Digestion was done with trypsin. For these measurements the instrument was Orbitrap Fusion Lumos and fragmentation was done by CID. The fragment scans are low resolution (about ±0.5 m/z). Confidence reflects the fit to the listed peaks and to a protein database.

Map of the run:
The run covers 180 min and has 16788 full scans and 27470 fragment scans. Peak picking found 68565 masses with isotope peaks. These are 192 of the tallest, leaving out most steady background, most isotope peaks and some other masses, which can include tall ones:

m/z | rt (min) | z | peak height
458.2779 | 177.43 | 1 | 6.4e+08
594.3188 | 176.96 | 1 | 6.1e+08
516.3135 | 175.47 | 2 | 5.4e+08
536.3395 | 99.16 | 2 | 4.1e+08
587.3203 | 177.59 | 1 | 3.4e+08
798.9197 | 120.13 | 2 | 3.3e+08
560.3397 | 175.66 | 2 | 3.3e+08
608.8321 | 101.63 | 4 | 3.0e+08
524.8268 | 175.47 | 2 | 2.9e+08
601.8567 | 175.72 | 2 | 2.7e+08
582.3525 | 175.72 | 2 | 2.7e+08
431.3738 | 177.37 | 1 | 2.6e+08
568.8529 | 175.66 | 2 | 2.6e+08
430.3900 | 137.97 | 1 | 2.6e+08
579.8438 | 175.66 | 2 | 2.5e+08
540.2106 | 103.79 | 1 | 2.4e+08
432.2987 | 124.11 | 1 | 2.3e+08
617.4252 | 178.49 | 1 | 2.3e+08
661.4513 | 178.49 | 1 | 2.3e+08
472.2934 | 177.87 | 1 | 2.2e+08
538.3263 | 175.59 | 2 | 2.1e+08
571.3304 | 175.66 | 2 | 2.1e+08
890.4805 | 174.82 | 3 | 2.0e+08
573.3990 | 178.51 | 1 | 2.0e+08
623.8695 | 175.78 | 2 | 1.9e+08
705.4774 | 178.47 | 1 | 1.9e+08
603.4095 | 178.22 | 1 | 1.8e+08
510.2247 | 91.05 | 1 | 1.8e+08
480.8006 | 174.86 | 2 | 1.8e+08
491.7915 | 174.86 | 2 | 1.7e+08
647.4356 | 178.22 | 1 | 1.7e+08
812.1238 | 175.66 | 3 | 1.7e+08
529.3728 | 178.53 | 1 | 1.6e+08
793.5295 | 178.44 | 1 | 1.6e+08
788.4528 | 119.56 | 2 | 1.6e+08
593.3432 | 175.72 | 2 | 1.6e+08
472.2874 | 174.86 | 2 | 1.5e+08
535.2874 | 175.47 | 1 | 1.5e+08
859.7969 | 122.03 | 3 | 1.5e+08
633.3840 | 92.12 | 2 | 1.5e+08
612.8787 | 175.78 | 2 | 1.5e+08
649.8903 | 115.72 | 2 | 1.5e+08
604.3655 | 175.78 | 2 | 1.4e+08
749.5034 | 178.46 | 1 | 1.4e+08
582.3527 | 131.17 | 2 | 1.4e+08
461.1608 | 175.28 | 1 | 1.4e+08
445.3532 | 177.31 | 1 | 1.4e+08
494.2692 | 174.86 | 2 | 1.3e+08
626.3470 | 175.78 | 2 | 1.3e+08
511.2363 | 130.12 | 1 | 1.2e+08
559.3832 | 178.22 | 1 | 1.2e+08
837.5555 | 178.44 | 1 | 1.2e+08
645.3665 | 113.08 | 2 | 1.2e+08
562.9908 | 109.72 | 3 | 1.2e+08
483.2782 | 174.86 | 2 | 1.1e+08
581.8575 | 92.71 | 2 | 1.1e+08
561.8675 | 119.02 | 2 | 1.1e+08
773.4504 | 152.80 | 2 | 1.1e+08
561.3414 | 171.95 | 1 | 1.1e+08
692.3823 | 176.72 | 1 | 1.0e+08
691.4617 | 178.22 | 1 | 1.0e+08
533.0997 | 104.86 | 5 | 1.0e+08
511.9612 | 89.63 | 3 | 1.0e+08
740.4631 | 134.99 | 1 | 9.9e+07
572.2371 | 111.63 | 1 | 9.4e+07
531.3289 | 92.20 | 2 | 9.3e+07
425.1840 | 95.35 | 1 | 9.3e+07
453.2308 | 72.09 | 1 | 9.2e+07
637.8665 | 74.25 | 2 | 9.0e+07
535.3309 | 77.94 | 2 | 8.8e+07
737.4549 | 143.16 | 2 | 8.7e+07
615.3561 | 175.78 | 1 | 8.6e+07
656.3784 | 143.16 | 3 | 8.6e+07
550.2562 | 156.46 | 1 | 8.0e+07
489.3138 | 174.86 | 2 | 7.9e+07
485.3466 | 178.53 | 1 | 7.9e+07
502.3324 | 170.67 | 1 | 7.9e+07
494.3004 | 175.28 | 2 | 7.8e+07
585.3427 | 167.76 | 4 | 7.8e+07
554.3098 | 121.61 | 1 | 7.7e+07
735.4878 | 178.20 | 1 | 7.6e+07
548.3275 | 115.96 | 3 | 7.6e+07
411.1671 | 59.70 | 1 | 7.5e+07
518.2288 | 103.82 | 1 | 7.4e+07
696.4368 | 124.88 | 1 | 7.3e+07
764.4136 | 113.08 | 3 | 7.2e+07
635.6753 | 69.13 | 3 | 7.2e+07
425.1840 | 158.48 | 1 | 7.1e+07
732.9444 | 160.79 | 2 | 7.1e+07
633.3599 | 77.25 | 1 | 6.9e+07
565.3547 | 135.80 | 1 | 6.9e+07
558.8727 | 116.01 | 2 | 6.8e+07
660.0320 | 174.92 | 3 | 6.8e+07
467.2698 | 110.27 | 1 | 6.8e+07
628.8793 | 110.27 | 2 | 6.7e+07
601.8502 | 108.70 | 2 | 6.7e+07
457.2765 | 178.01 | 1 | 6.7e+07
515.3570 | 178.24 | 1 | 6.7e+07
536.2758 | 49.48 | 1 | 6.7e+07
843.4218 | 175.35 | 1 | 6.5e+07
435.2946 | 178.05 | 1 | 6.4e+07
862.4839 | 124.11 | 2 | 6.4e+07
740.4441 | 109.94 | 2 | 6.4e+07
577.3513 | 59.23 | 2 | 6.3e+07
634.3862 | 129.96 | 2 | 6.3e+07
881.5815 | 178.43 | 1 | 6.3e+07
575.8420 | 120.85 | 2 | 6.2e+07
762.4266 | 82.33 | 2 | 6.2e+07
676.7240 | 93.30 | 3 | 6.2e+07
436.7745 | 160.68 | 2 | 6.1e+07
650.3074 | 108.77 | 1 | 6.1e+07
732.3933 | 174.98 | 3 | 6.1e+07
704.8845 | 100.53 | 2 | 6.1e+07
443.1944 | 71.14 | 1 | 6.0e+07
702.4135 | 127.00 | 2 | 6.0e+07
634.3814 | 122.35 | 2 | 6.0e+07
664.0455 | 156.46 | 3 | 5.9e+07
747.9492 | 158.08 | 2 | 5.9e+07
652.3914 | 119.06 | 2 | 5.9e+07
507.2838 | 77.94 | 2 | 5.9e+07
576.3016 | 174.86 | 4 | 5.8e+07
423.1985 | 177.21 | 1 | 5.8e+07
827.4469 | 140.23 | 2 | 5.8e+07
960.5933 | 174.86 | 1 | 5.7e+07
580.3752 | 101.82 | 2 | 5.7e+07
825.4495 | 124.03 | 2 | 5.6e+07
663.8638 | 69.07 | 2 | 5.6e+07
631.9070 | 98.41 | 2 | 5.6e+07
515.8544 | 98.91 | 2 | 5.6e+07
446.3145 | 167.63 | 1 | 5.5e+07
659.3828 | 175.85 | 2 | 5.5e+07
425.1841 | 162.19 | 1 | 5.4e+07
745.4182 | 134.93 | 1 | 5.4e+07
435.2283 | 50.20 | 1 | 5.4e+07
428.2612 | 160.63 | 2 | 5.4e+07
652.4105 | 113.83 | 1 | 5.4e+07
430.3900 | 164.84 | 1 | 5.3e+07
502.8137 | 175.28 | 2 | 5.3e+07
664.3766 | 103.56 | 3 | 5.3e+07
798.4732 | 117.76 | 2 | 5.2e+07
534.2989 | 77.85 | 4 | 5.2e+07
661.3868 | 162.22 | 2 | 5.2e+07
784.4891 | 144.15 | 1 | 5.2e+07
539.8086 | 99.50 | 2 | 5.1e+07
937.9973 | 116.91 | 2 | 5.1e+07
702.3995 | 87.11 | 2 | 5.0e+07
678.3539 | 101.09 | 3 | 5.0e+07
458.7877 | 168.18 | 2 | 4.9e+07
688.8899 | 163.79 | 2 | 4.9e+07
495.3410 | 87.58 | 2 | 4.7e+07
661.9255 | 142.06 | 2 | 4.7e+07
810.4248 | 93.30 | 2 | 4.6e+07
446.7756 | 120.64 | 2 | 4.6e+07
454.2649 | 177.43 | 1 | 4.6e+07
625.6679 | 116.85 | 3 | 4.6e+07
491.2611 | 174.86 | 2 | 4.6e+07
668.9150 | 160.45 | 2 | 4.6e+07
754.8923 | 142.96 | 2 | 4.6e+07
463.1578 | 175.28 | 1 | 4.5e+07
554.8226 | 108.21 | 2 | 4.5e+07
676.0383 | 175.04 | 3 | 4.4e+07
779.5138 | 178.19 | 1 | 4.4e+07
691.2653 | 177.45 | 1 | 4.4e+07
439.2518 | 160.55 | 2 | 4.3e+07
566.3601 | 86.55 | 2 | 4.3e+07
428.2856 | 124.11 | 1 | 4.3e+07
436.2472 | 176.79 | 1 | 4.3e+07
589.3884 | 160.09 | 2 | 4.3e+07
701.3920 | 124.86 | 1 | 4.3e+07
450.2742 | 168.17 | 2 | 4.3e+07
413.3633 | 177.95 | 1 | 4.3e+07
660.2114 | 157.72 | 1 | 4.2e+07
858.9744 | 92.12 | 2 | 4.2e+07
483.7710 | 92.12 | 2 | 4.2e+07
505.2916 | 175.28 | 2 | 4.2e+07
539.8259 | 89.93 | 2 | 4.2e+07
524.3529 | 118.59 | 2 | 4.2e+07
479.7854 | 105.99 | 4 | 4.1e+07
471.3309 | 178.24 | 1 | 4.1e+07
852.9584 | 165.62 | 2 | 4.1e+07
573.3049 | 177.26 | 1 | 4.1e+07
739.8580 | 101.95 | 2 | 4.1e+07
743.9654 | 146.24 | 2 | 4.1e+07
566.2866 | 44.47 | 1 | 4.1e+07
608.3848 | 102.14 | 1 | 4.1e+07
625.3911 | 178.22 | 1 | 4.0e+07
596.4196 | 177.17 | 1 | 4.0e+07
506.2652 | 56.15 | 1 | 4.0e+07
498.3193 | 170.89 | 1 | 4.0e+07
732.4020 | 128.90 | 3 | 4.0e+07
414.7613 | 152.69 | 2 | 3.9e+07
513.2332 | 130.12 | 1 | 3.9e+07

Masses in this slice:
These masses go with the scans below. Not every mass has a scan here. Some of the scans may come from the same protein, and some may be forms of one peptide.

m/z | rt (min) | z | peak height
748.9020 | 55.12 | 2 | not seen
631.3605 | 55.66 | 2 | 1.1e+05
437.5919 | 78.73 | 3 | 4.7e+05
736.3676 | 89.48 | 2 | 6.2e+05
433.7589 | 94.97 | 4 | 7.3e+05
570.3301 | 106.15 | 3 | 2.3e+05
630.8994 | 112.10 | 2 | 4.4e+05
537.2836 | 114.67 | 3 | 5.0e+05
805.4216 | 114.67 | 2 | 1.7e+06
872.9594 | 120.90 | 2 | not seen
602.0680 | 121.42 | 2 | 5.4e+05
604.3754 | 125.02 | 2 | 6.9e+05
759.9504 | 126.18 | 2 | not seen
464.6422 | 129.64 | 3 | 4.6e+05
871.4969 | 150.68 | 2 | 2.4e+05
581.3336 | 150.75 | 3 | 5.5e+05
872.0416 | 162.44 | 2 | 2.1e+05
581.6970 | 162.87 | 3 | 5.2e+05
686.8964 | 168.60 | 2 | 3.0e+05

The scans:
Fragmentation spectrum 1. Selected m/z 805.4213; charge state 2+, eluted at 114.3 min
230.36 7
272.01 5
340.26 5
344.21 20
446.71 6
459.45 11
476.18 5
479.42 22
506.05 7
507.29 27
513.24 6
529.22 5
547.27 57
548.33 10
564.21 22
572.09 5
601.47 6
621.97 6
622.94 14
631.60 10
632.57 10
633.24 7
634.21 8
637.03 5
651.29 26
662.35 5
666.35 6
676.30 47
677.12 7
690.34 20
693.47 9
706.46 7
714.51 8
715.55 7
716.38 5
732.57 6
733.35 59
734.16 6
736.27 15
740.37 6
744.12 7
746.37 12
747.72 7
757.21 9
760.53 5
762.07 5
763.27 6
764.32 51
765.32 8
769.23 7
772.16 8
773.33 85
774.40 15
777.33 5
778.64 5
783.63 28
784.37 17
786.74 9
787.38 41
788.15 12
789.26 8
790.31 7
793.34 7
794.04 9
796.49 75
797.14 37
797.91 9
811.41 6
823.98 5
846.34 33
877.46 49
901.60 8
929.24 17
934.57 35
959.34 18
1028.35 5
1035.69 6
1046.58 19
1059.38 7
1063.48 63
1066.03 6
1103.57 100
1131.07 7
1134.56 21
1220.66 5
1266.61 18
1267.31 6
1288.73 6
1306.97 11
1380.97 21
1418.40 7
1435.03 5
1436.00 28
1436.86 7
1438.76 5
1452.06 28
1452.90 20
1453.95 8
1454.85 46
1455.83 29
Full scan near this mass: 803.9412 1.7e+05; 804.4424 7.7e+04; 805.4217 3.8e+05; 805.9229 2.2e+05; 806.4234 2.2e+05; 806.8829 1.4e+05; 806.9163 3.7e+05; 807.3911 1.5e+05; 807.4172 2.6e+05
Call: [TMT6plex]-NYGSLIGEATAER (99%)
Peak assignments:
344.21  b1
476.18  y4
507.29  b2
529.22  y5-H2O
547.27  y5
548.33  y5 isotope
564.21  b3
633.24  b4-H2O
634.21  b4-NH3
651.29  b4
676.30  y6
677.12  y6 isotope
733.35  y7
734.16  y7 isotope
746.37  b5-H2O
764.32  b5
765.32  b5 isotope
796.49  parent-H2O++
846.34  y8
877.46  b6
934.57  b7
959.34  y9
1046.58  y10
1063.48  b8
1103.57  y11
1134.56  b9
1266.61  y12
1288.73  b11-H2O

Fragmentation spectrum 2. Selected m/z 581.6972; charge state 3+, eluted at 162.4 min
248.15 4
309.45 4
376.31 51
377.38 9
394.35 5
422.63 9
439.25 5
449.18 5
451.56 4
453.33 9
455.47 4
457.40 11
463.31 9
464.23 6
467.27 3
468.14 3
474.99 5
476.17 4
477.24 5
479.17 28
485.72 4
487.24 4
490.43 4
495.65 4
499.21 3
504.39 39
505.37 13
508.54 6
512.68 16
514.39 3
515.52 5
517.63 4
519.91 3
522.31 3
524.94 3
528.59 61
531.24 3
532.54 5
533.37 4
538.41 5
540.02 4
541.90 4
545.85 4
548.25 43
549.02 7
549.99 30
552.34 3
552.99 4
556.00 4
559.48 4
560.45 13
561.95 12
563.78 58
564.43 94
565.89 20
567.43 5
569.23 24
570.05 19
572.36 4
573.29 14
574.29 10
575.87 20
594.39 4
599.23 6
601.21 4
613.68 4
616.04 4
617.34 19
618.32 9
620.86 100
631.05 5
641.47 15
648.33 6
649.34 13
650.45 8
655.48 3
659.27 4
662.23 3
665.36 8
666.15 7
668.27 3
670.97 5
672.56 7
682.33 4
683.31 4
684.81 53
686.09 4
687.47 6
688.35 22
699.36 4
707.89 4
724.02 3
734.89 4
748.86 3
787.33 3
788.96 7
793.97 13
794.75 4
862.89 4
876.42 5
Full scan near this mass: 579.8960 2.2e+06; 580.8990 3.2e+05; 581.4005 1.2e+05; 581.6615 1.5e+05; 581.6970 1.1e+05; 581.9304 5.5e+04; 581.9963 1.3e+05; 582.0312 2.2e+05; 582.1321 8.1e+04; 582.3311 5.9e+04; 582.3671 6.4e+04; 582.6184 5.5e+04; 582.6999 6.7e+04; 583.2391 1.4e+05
Call: [TMT6plex]-AATAEVAIVAIQK[TMT6plex] (90%)
Peak assignments:
376.31  y1
377.38  y1 isotope
422.63  b7++
479.17  b8++
504.39  y2
505.37  y2 isotope
528.59  b9++
563.78  b10++
575.87  parent-H2O+++
617.34  y3
618.32  y3 isotope
620.86  b11++
684.81  b12++
688.35  y4

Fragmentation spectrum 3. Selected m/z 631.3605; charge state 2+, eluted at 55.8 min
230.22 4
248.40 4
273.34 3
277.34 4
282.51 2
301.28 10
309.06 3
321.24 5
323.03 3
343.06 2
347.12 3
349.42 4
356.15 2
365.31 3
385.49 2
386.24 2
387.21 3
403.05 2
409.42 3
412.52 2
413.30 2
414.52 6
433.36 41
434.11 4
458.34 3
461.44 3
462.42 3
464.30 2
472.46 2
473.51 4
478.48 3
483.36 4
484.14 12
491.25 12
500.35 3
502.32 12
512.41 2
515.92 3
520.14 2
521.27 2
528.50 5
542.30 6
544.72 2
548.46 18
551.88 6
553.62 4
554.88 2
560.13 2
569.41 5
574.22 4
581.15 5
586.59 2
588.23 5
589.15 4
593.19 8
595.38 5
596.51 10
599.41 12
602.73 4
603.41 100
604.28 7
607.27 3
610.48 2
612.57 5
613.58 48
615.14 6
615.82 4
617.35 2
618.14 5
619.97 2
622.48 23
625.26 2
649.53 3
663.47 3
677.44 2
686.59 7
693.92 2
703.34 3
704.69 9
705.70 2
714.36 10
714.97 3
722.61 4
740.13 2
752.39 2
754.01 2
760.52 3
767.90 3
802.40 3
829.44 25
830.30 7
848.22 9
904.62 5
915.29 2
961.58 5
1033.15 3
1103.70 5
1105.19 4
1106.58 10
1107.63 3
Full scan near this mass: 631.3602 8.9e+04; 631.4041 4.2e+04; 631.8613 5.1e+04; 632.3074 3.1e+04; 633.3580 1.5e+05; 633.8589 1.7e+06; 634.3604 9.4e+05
Call: [TMT6plex]-ALNADDGK[TMT6plex] (95%)
Peak assignments:
273.34  a1
301.28  b1
433.36  y2
500.35  a3
528.50  b3
548.46  y3
599.41  b4
622.48  parent-H2O++
663.47  y4
714.36  b5
829.44  b6
830.30  b6 isotope
848.22  y6
961.58  y7

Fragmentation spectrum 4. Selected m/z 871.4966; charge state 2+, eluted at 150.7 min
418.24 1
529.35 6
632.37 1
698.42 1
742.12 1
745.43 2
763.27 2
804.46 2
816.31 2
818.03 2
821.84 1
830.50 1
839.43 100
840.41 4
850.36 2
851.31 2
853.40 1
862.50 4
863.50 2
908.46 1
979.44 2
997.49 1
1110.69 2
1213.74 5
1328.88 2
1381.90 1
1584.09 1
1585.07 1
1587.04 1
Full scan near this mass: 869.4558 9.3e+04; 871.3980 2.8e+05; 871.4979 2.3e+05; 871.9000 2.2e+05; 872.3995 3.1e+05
Call: [TMT6plex]-ALDAYYALQQK[TMT6plex] (90%)
Peak assignments:
529.35  b3
632.37  y3
862.50  parent-H2O++
997.49  b7
1213.74  y8

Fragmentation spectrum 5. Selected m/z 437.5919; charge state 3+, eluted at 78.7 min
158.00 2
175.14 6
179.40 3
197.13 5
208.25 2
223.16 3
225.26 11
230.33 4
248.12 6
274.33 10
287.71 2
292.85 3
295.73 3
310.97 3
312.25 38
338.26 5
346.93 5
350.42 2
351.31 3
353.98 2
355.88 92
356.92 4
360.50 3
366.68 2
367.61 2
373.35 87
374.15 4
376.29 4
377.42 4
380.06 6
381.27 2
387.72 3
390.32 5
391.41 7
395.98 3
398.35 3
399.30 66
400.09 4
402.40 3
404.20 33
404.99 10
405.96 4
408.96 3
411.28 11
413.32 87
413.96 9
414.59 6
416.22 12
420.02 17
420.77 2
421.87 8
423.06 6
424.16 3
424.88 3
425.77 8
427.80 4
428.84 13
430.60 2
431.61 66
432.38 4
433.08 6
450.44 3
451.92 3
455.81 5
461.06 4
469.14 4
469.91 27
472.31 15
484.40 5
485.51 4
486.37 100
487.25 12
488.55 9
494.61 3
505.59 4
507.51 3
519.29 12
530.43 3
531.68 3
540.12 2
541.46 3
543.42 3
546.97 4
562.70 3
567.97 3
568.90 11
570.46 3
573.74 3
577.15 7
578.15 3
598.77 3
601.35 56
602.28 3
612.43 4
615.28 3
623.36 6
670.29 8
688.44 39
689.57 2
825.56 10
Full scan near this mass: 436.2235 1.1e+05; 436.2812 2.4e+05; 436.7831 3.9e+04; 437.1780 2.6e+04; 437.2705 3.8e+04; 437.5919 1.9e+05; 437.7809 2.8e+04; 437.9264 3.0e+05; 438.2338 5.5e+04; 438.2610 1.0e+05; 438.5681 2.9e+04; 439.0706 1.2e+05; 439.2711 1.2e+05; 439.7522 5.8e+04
Call: [TMT6plex]-LEESHIVVR (99%)
Peak assignments:
175.14  y1
274.33  y2
312.25  y5++
355.88  y6++
373.35  y3
411.28  y7-H2O++
413.32  b5++
431.61  parent-H2O+++
469.91  b6++
472.31  b2
486.37  y4
487.25  y4 isotope
519.29  b7++
568.90  b8++
601.35  b3
602.28  b3 isotope
688.44  b4
689.57  b4 isotope
825.56  b5

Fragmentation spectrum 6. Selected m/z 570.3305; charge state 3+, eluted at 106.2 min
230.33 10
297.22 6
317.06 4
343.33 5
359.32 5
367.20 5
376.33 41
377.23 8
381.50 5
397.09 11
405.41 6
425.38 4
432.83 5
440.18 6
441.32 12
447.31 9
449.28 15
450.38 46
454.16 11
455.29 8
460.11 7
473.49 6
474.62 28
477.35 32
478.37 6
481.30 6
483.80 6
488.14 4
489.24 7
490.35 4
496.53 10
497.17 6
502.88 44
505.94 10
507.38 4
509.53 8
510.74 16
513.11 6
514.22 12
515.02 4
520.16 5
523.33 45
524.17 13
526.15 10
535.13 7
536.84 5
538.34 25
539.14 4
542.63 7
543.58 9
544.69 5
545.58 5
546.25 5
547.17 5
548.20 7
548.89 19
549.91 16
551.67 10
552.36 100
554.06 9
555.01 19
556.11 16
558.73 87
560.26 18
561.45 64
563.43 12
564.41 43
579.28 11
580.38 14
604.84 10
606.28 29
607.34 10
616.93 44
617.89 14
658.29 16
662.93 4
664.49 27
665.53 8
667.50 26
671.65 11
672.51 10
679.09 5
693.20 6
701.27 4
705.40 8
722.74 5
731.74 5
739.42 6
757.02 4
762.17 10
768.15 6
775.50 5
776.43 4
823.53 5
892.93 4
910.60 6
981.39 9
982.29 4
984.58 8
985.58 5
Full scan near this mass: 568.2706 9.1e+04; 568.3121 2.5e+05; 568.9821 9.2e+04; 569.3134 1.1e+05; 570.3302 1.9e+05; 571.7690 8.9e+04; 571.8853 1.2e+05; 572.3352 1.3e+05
Call: [TMT6plex]-HPVTPWGVQ[Deamidated]TK[TMT6plex] (99%)
Peak assignments:
367.20  b1
376.33  y1
377.23  y1 isotope
474.62  b6++ or y6++
477.35  y2
478.37  y2 isotope
502.88  b7++
523.33  y7++
543.58  b8-H2O++
552.36  b8++
563.43  b3
564.41  parent-H2O+++
606.28  y3
607.34  y3 isotope
616.93  b9++
664.49  b4
665.53  b4 isotope
667.50  b10++
705.40  y4

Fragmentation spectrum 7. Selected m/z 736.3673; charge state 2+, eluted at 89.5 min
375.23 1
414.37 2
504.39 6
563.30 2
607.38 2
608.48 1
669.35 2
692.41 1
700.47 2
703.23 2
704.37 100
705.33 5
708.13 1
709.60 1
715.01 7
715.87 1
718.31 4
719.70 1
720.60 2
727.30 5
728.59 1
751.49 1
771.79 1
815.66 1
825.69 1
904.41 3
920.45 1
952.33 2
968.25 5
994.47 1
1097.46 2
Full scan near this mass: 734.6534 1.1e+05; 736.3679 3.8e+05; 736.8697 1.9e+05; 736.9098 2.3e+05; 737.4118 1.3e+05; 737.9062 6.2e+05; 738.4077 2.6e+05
Call: [TMT6plex]-ALM[Oxidation]EYDESLR (90%)
Peak assignments:
504.39  y4
727.30  parent-H2O++
968.25  b6

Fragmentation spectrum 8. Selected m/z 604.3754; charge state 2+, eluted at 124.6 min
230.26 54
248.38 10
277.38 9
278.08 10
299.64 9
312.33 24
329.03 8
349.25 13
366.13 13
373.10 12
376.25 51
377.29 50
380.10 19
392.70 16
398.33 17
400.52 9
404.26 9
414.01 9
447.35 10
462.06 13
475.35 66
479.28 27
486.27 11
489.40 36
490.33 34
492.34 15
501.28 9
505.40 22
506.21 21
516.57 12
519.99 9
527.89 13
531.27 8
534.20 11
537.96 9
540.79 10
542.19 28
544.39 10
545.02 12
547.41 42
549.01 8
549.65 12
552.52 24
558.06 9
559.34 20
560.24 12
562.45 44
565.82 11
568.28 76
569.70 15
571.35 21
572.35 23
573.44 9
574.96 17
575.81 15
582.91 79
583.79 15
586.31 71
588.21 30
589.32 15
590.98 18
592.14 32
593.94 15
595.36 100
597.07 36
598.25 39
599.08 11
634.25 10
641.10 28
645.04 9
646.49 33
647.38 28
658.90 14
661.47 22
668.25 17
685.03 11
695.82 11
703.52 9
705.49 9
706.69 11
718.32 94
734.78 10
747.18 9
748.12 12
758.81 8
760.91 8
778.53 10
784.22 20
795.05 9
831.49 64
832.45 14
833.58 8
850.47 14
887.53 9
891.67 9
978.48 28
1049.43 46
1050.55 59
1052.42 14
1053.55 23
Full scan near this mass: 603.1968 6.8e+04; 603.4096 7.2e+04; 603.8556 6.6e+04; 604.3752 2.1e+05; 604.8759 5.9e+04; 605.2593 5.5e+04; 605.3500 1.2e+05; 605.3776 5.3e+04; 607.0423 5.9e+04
Call: [TMT6plex]-FLGVGEK[TMT6plex] (98%)
Peak assignments:
349.25  a1
376.25  y1
505.40  y2
547.41  b3
562.45  y3
595.36  parent-H2O++
646.49  b4
661.47  y4
703.52  b5
718.32  y5
831.49  y6

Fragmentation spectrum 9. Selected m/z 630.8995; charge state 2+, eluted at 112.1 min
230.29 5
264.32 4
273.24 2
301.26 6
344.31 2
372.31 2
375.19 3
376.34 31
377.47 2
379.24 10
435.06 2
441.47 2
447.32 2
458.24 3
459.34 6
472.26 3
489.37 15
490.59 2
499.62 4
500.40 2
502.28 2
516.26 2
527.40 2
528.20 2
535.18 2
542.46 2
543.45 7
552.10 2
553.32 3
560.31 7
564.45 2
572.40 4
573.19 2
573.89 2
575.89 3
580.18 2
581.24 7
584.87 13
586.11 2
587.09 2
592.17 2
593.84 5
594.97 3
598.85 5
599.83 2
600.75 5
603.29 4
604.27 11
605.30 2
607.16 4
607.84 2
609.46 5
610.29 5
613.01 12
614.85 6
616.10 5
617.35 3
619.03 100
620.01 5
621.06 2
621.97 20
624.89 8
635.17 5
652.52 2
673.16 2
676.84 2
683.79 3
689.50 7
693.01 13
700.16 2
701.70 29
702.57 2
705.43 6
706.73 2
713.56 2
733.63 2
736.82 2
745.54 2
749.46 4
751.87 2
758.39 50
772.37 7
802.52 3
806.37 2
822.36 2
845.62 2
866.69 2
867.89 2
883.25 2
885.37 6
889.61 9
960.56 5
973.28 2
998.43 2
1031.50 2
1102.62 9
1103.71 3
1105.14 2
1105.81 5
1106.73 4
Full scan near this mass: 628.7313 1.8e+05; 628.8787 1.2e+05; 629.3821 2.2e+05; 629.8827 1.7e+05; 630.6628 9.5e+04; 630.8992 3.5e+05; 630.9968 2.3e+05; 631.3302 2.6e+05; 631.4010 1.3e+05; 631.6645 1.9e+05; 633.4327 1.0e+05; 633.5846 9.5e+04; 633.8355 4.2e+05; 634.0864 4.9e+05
Call: [TMT6plex]-AASIEALK[TMT6plex] (99%)
Peak assignments:
301.26  b1
372.31  b2
376.34  y1
377.47  y1 isotope
459.34  b3
489.37  y2
543.45  y3-NH3
572.40  b4
621.97  parent-H2O++
689.50  y4
802.52  y5
889.61  y6
960.56  y7

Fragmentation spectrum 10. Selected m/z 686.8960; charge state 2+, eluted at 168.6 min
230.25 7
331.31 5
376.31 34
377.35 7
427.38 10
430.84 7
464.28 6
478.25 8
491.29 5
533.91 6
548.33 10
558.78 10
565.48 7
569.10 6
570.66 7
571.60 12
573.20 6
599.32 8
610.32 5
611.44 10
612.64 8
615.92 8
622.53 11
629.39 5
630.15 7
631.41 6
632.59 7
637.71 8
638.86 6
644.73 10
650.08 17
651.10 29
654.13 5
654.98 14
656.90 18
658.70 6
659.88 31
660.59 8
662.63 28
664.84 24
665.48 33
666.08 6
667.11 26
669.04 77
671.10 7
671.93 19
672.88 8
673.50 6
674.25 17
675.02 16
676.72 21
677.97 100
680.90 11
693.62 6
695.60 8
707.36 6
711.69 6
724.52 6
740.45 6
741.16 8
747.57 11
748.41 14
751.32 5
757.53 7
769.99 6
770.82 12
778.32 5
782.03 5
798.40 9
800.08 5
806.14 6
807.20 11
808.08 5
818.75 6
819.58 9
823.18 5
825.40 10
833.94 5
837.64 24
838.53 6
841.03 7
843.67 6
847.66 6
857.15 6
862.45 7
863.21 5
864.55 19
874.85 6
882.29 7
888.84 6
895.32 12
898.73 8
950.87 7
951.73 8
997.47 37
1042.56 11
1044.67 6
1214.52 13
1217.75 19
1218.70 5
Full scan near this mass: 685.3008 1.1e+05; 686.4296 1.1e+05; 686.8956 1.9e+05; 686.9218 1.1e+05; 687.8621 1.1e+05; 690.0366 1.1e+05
Call: [TMT6plex]-TFSLFGDK[TMT6plex] (99%)
Peak assignments:
331.31  b1
376.31  y1
377.35  y1 isotope
478.25  b2
491.29  y2
548.33  y3
677.97  parent-H2O++
825.40  b5
882.29  b6
895.32  y6
997.47  b7
1042.56  y7

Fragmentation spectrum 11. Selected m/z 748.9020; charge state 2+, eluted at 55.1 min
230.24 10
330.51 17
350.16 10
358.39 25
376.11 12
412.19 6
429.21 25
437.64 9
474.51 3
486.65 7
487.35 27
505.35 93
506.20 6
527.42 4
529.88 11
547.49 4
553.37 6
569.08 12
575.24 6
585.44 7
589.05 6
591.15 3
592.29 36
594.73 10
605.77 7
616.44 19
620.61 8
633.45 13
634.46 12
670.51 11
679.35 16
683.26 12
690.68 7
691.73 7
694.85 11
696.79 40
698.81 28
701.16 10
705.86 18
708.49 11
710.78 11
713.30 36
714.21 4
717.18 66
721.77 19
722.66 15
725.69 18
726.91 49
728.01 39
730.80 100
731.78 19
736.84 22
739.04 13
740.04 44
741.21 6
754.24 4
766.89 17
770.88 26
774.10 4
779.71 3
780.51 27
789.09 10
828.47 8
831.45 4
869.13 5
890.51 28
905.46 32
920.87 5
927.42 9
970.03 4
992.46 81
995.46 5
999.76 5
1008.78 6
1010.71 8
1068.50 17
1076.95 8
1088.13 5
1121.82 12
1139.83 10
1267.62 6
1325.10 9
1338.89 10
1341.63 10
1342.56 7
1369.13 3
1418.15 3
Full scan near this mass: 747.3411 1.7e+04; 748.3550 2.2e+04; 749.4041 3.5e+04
Call: [TMT6plex]-GAAYSTPDEK[TMT6plex] (99%)
Peak assignments:
376.11  y1
412.19  b3-NH3
429.21  b3
487.35  y2-H2O
505.35  y2
506.20  y2 isotope
575.24  b4-NH3
592.29  b4
605.77  y9++
679.35  b5
717.18  y4
740.04  parent-H2O++
780.51  b6
905.46  y6
992.46  b8
1068.50  y7

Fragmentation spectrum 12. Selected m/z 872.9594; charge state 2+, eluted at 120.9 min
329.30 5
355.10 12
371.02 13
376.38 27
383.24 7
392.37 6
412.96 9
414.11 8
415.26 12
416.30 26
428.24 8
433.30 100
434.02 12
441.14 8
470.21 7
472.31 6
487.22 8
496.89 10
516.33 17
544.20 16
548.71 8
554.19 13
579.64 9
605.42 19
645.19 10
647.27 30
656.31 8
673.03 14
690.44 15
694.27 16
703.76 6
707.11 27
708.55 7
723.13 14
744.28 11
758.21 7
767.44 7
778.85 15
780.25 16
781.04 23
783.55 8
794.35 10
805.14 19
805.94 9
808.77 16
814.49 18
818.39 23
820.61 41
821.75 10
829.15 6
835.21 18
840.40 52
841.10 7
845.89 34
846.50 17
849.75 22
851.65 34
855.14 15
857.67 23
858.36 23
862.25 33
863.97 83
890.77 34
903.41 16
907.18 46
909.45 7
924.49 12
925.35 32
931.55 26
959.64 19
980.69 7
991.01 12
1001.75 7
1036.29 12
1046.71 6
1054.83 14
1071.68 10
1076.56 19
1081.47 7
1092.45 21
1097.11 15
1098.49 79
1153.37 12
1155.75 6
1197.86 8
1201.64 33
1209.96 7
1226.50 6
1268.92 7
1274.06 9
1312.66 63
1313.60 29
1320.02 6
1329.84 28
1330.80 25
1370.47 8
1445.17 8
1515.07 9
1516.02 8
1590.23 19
Call: [TMT6plex]-ADGAYLYDVDGK[TMT6plex] (99%)
Peak assignments:
376.38  y1
415.26  y2-H2O
416.30  b2
433.30  y2
516.33  a4
544.20  b4
647.27  y4
656.31  y10-H2O++
723.13  y11++
820.61  b6
821.75  b6 isotope
863.97  parent-H2O++
925.35  y6
1081.47  b8-NH3
1098.49  b8
1201.64  y8
1312.66  b10
1313.60  b10 isotope
1329.84  y10
1330.80  y10 isotope

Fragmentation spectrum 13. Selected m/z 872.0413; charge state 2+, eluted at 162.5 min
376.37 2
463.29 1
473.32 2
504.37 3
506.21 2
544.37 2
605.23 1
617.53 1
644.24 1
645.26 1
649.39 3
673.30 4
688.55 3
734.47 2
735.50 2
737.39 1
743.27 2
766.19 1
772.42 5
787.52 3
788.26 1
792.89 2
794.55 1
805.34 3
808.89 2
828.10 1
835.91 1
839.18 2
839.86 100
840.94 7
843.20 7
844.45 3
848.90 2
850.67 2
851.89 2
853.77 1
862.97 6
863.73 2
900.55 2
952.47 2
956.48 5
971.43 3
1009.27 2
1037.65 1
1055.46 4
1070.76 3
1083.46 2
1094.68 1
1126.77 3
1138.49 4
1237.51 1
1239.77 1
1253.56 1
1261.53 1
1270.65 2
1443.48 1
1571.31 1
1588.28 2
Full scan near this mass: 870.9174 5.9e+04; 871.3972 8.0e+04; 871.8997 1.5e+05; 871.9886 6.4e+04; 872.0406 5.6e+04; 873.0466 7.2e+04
Same neutral mass as scan 2, at another charge and at about the same time. The peaks in common include scan 2's y1, y2 and y4.
Call: [TMT6plex]-AATAEVAIVAIQK[TMT6plex] (99%)
Peak assignments:
376.37  y1
504.37  y2
673.30  b5
688.55  y4
772.42  b6
787.52  y5
862.97  parent-H2O++
956.48  b8
1055.46  b9
1070.76  y8
1126.77  b10

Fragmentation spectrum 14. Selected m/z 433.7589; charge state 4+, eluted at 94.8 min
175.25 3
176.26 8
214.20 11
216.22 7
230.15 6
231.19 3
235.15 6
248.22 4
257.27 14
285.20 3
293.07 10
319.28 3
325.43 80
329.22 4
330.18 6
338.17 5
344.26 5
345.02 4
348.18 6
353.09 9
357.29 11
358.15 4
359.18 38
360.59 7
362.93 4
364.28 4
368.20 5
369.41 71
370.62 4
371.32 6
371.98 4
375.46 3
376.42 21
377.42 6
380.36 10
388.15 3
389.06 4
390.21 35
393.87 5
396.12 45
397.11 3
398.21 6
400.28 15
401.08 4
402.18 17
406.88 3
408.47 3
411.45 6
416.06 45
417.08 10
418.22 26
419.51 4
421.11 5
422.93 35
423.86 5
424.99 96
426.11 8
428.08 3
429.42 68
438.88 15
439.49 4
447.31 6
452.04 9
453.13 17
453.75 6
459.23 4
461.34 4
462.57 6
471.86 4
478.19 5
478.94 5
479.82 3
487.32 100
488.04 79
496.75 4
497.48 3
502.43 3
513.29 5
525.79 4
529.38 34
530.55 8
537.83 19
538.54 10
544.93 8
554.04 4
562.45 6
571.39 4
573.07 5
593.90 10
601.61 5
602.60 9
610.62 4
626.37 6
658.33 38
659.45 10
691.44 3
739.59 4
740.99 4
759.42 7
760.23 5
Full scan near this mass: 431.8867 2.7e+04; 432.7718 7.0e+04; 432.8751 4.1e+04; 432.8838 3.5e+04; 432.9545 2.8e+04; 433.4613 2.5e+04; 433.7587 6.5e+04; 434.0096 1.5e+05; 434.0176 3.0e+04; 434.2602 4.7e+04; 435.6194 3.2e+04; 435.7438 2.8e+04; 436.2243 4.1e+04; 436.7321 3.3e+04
Call: [TMT6plex]-VAEETPHLIHK[TMT6plex] (99%)
Peak assignments:
257.27  y2++
293.07  y5+++
325.43  y6+++
329.22  b1
359.18  y7+++
376.42  y1
377.42  y1 isotope
380.36  b5++
400.28  b2
401.08  b2 isotope
402.18  y8+++
438.88  y5++
453.13  b10+++
487.32  y6++
513.29  y2
529.38  b3
530.55  b3 isotope
537.83  y7++
602.60  y8++
626.37  y3
658.33  b4
659.45  b4 isotope
739.59  y4
759.42  b5

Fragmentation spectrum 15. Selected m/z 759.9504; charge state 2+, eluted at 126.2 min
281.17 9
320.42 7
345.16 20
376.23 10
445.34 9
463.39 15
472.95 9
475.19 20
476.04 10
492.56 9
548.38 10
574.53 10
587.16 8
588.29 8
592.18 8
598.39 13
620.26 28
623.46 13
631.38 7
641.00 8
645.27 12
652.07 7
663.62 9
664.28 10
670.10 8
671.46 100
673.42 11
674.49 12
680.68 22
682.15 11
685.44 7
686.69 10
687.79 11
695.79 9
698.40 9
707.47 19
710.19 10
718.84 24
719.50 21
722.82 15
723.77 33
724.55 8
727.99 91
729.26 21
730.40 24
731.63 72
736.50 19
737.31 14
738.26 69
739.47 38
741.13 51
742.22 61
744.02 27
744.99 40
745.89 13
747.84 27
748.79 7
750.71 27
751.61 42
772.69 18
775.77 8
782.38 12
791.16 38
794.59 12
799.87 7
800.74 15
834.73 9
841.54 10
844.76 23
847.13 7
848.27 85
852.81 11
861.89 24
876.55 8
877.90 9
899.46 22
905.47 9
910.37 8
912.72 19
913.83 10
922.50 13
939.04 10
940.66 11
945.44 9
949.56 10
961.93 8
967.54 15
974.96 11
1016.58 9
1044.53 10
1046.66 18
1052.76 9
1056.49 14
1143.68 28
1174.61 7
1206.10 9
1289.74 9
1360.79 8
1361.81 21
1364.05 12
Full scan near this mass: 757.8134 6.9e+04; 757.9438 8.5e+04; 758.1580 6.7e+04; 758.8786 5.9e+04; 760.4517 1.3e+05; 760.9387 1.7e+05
Call: [TMT6plex]-DQFVEPVVK[TMT6plex] (99%)
Peak assignments:
345.16  b1
376.23  y1
445.34  a2
475.19  y2
574.53  y3
592.18  a3
620.26  b3
671.46  y4
719.50  b4
848.27  b5
899.46  y6
945.44  b6
1044.53  b7
1046.66  y7
1143.68  b8
1174.61  y8

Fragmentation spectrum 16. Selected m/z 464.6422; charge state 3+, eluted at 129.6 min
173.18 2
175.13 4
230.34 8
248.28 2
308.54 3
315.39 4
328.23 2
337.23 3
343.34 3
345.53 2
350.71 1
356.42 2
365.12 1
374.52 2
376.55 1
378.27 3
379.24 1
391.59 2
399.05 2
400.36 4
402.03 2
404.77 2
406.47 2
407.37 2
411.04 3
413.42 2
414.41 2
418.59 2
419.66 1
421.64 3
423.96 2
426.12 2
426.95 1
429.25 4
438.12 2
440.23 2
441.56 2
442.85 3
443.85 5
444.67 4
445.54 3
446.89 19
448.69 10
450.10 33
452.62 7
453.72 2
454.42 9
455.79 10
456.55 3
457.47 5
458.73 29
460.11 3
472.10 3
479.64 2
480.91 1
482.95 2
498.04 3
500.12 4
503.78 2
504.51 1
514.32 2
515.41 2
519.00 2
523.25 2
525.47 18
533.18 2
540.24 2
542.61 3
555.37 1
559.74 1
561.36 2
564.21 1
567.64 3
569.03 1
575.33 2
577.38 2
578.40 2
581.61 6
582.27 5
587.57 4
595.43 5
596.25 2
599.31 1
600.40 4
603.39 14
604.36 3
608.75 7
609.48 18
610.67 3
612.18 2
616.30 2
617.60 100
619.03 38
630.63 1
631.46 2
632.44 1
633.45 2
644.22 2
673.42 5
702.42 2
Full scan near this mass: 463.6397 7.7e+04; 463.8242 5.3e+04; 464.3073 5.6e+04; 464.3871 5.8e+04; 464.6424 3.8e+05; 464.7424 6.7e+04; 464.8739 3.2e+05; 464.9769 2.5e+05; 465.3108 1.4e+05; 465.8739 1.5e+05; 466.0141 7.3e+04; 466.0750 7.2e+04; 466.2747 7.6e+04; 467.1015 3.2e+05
Call: [TMT6plex]-ILFVGTK[TMT6plex]R (90%)
Peak assignments:
175.13  y1
343.34  b1
458.73  parent-H2O+++
525.47  y7++
603.39  b3
604.36  b3 isotope
609.48  b7++
702.42  b4

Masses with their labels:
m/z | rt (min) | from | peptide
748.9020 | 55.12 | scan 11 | [TMT6plex]-GAAYSTPDEK[TMT6plex]
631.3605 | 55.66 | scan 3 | [TMT6plex]-ALNADDGK[TMT6plex]
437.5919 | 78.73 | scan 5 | [TMT6plex]-LEESHIVVR
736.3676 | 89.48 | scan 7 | [TMT6plex]-ALM[Oxidation]EYDESLR
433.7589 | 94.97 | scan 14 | [TMT6plex]-VAEETPHLIHK[TMT6plex]
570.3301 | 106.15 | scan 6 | [TMT6plex]-HPVTPWGVQ[Deamidated]TK[TMT6plex]
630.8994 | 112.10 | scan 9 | [TMT6plex]-AASIEALK[TMT6plex]
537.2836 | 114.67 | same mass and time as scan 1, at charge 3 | [TMT6plex]-NYGSLIGEATAER
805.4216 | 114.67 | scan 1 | [TMT6plex]-NYGSLIGEATAER
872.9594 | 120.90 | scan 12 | [TMT6plex]-ADGAYLYDVDGK[TMT6plex]
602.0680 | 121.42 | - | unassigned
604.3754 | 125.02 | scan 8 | [TMT6plex]-FLGVGEK[TMT6plex]
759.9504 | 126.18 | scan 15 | [TMT6plex]-DQFVEPVVK[TMT6plex]
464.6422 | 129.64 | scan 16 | [TMT6plex]-ILFVGTK[TMT6plex]R
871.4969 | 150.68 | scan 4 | [TMT6plex]-ALDAYYALQQK[TMT6plex]
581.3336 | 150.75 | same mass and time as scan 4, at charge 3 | [TMT6plex]-ALDAYYALQQK[TMT6plex]
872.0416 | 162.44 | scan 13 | [TMT6plex]-AATAEVAIVAIQK[TMT6plex]
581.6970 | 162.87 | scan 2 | [TMT6plex]-AATAEVAIVAIQK[TMT6plex]
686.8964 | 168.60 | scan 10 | [TMT6plex]-TFSLFGDK[TMT6plex]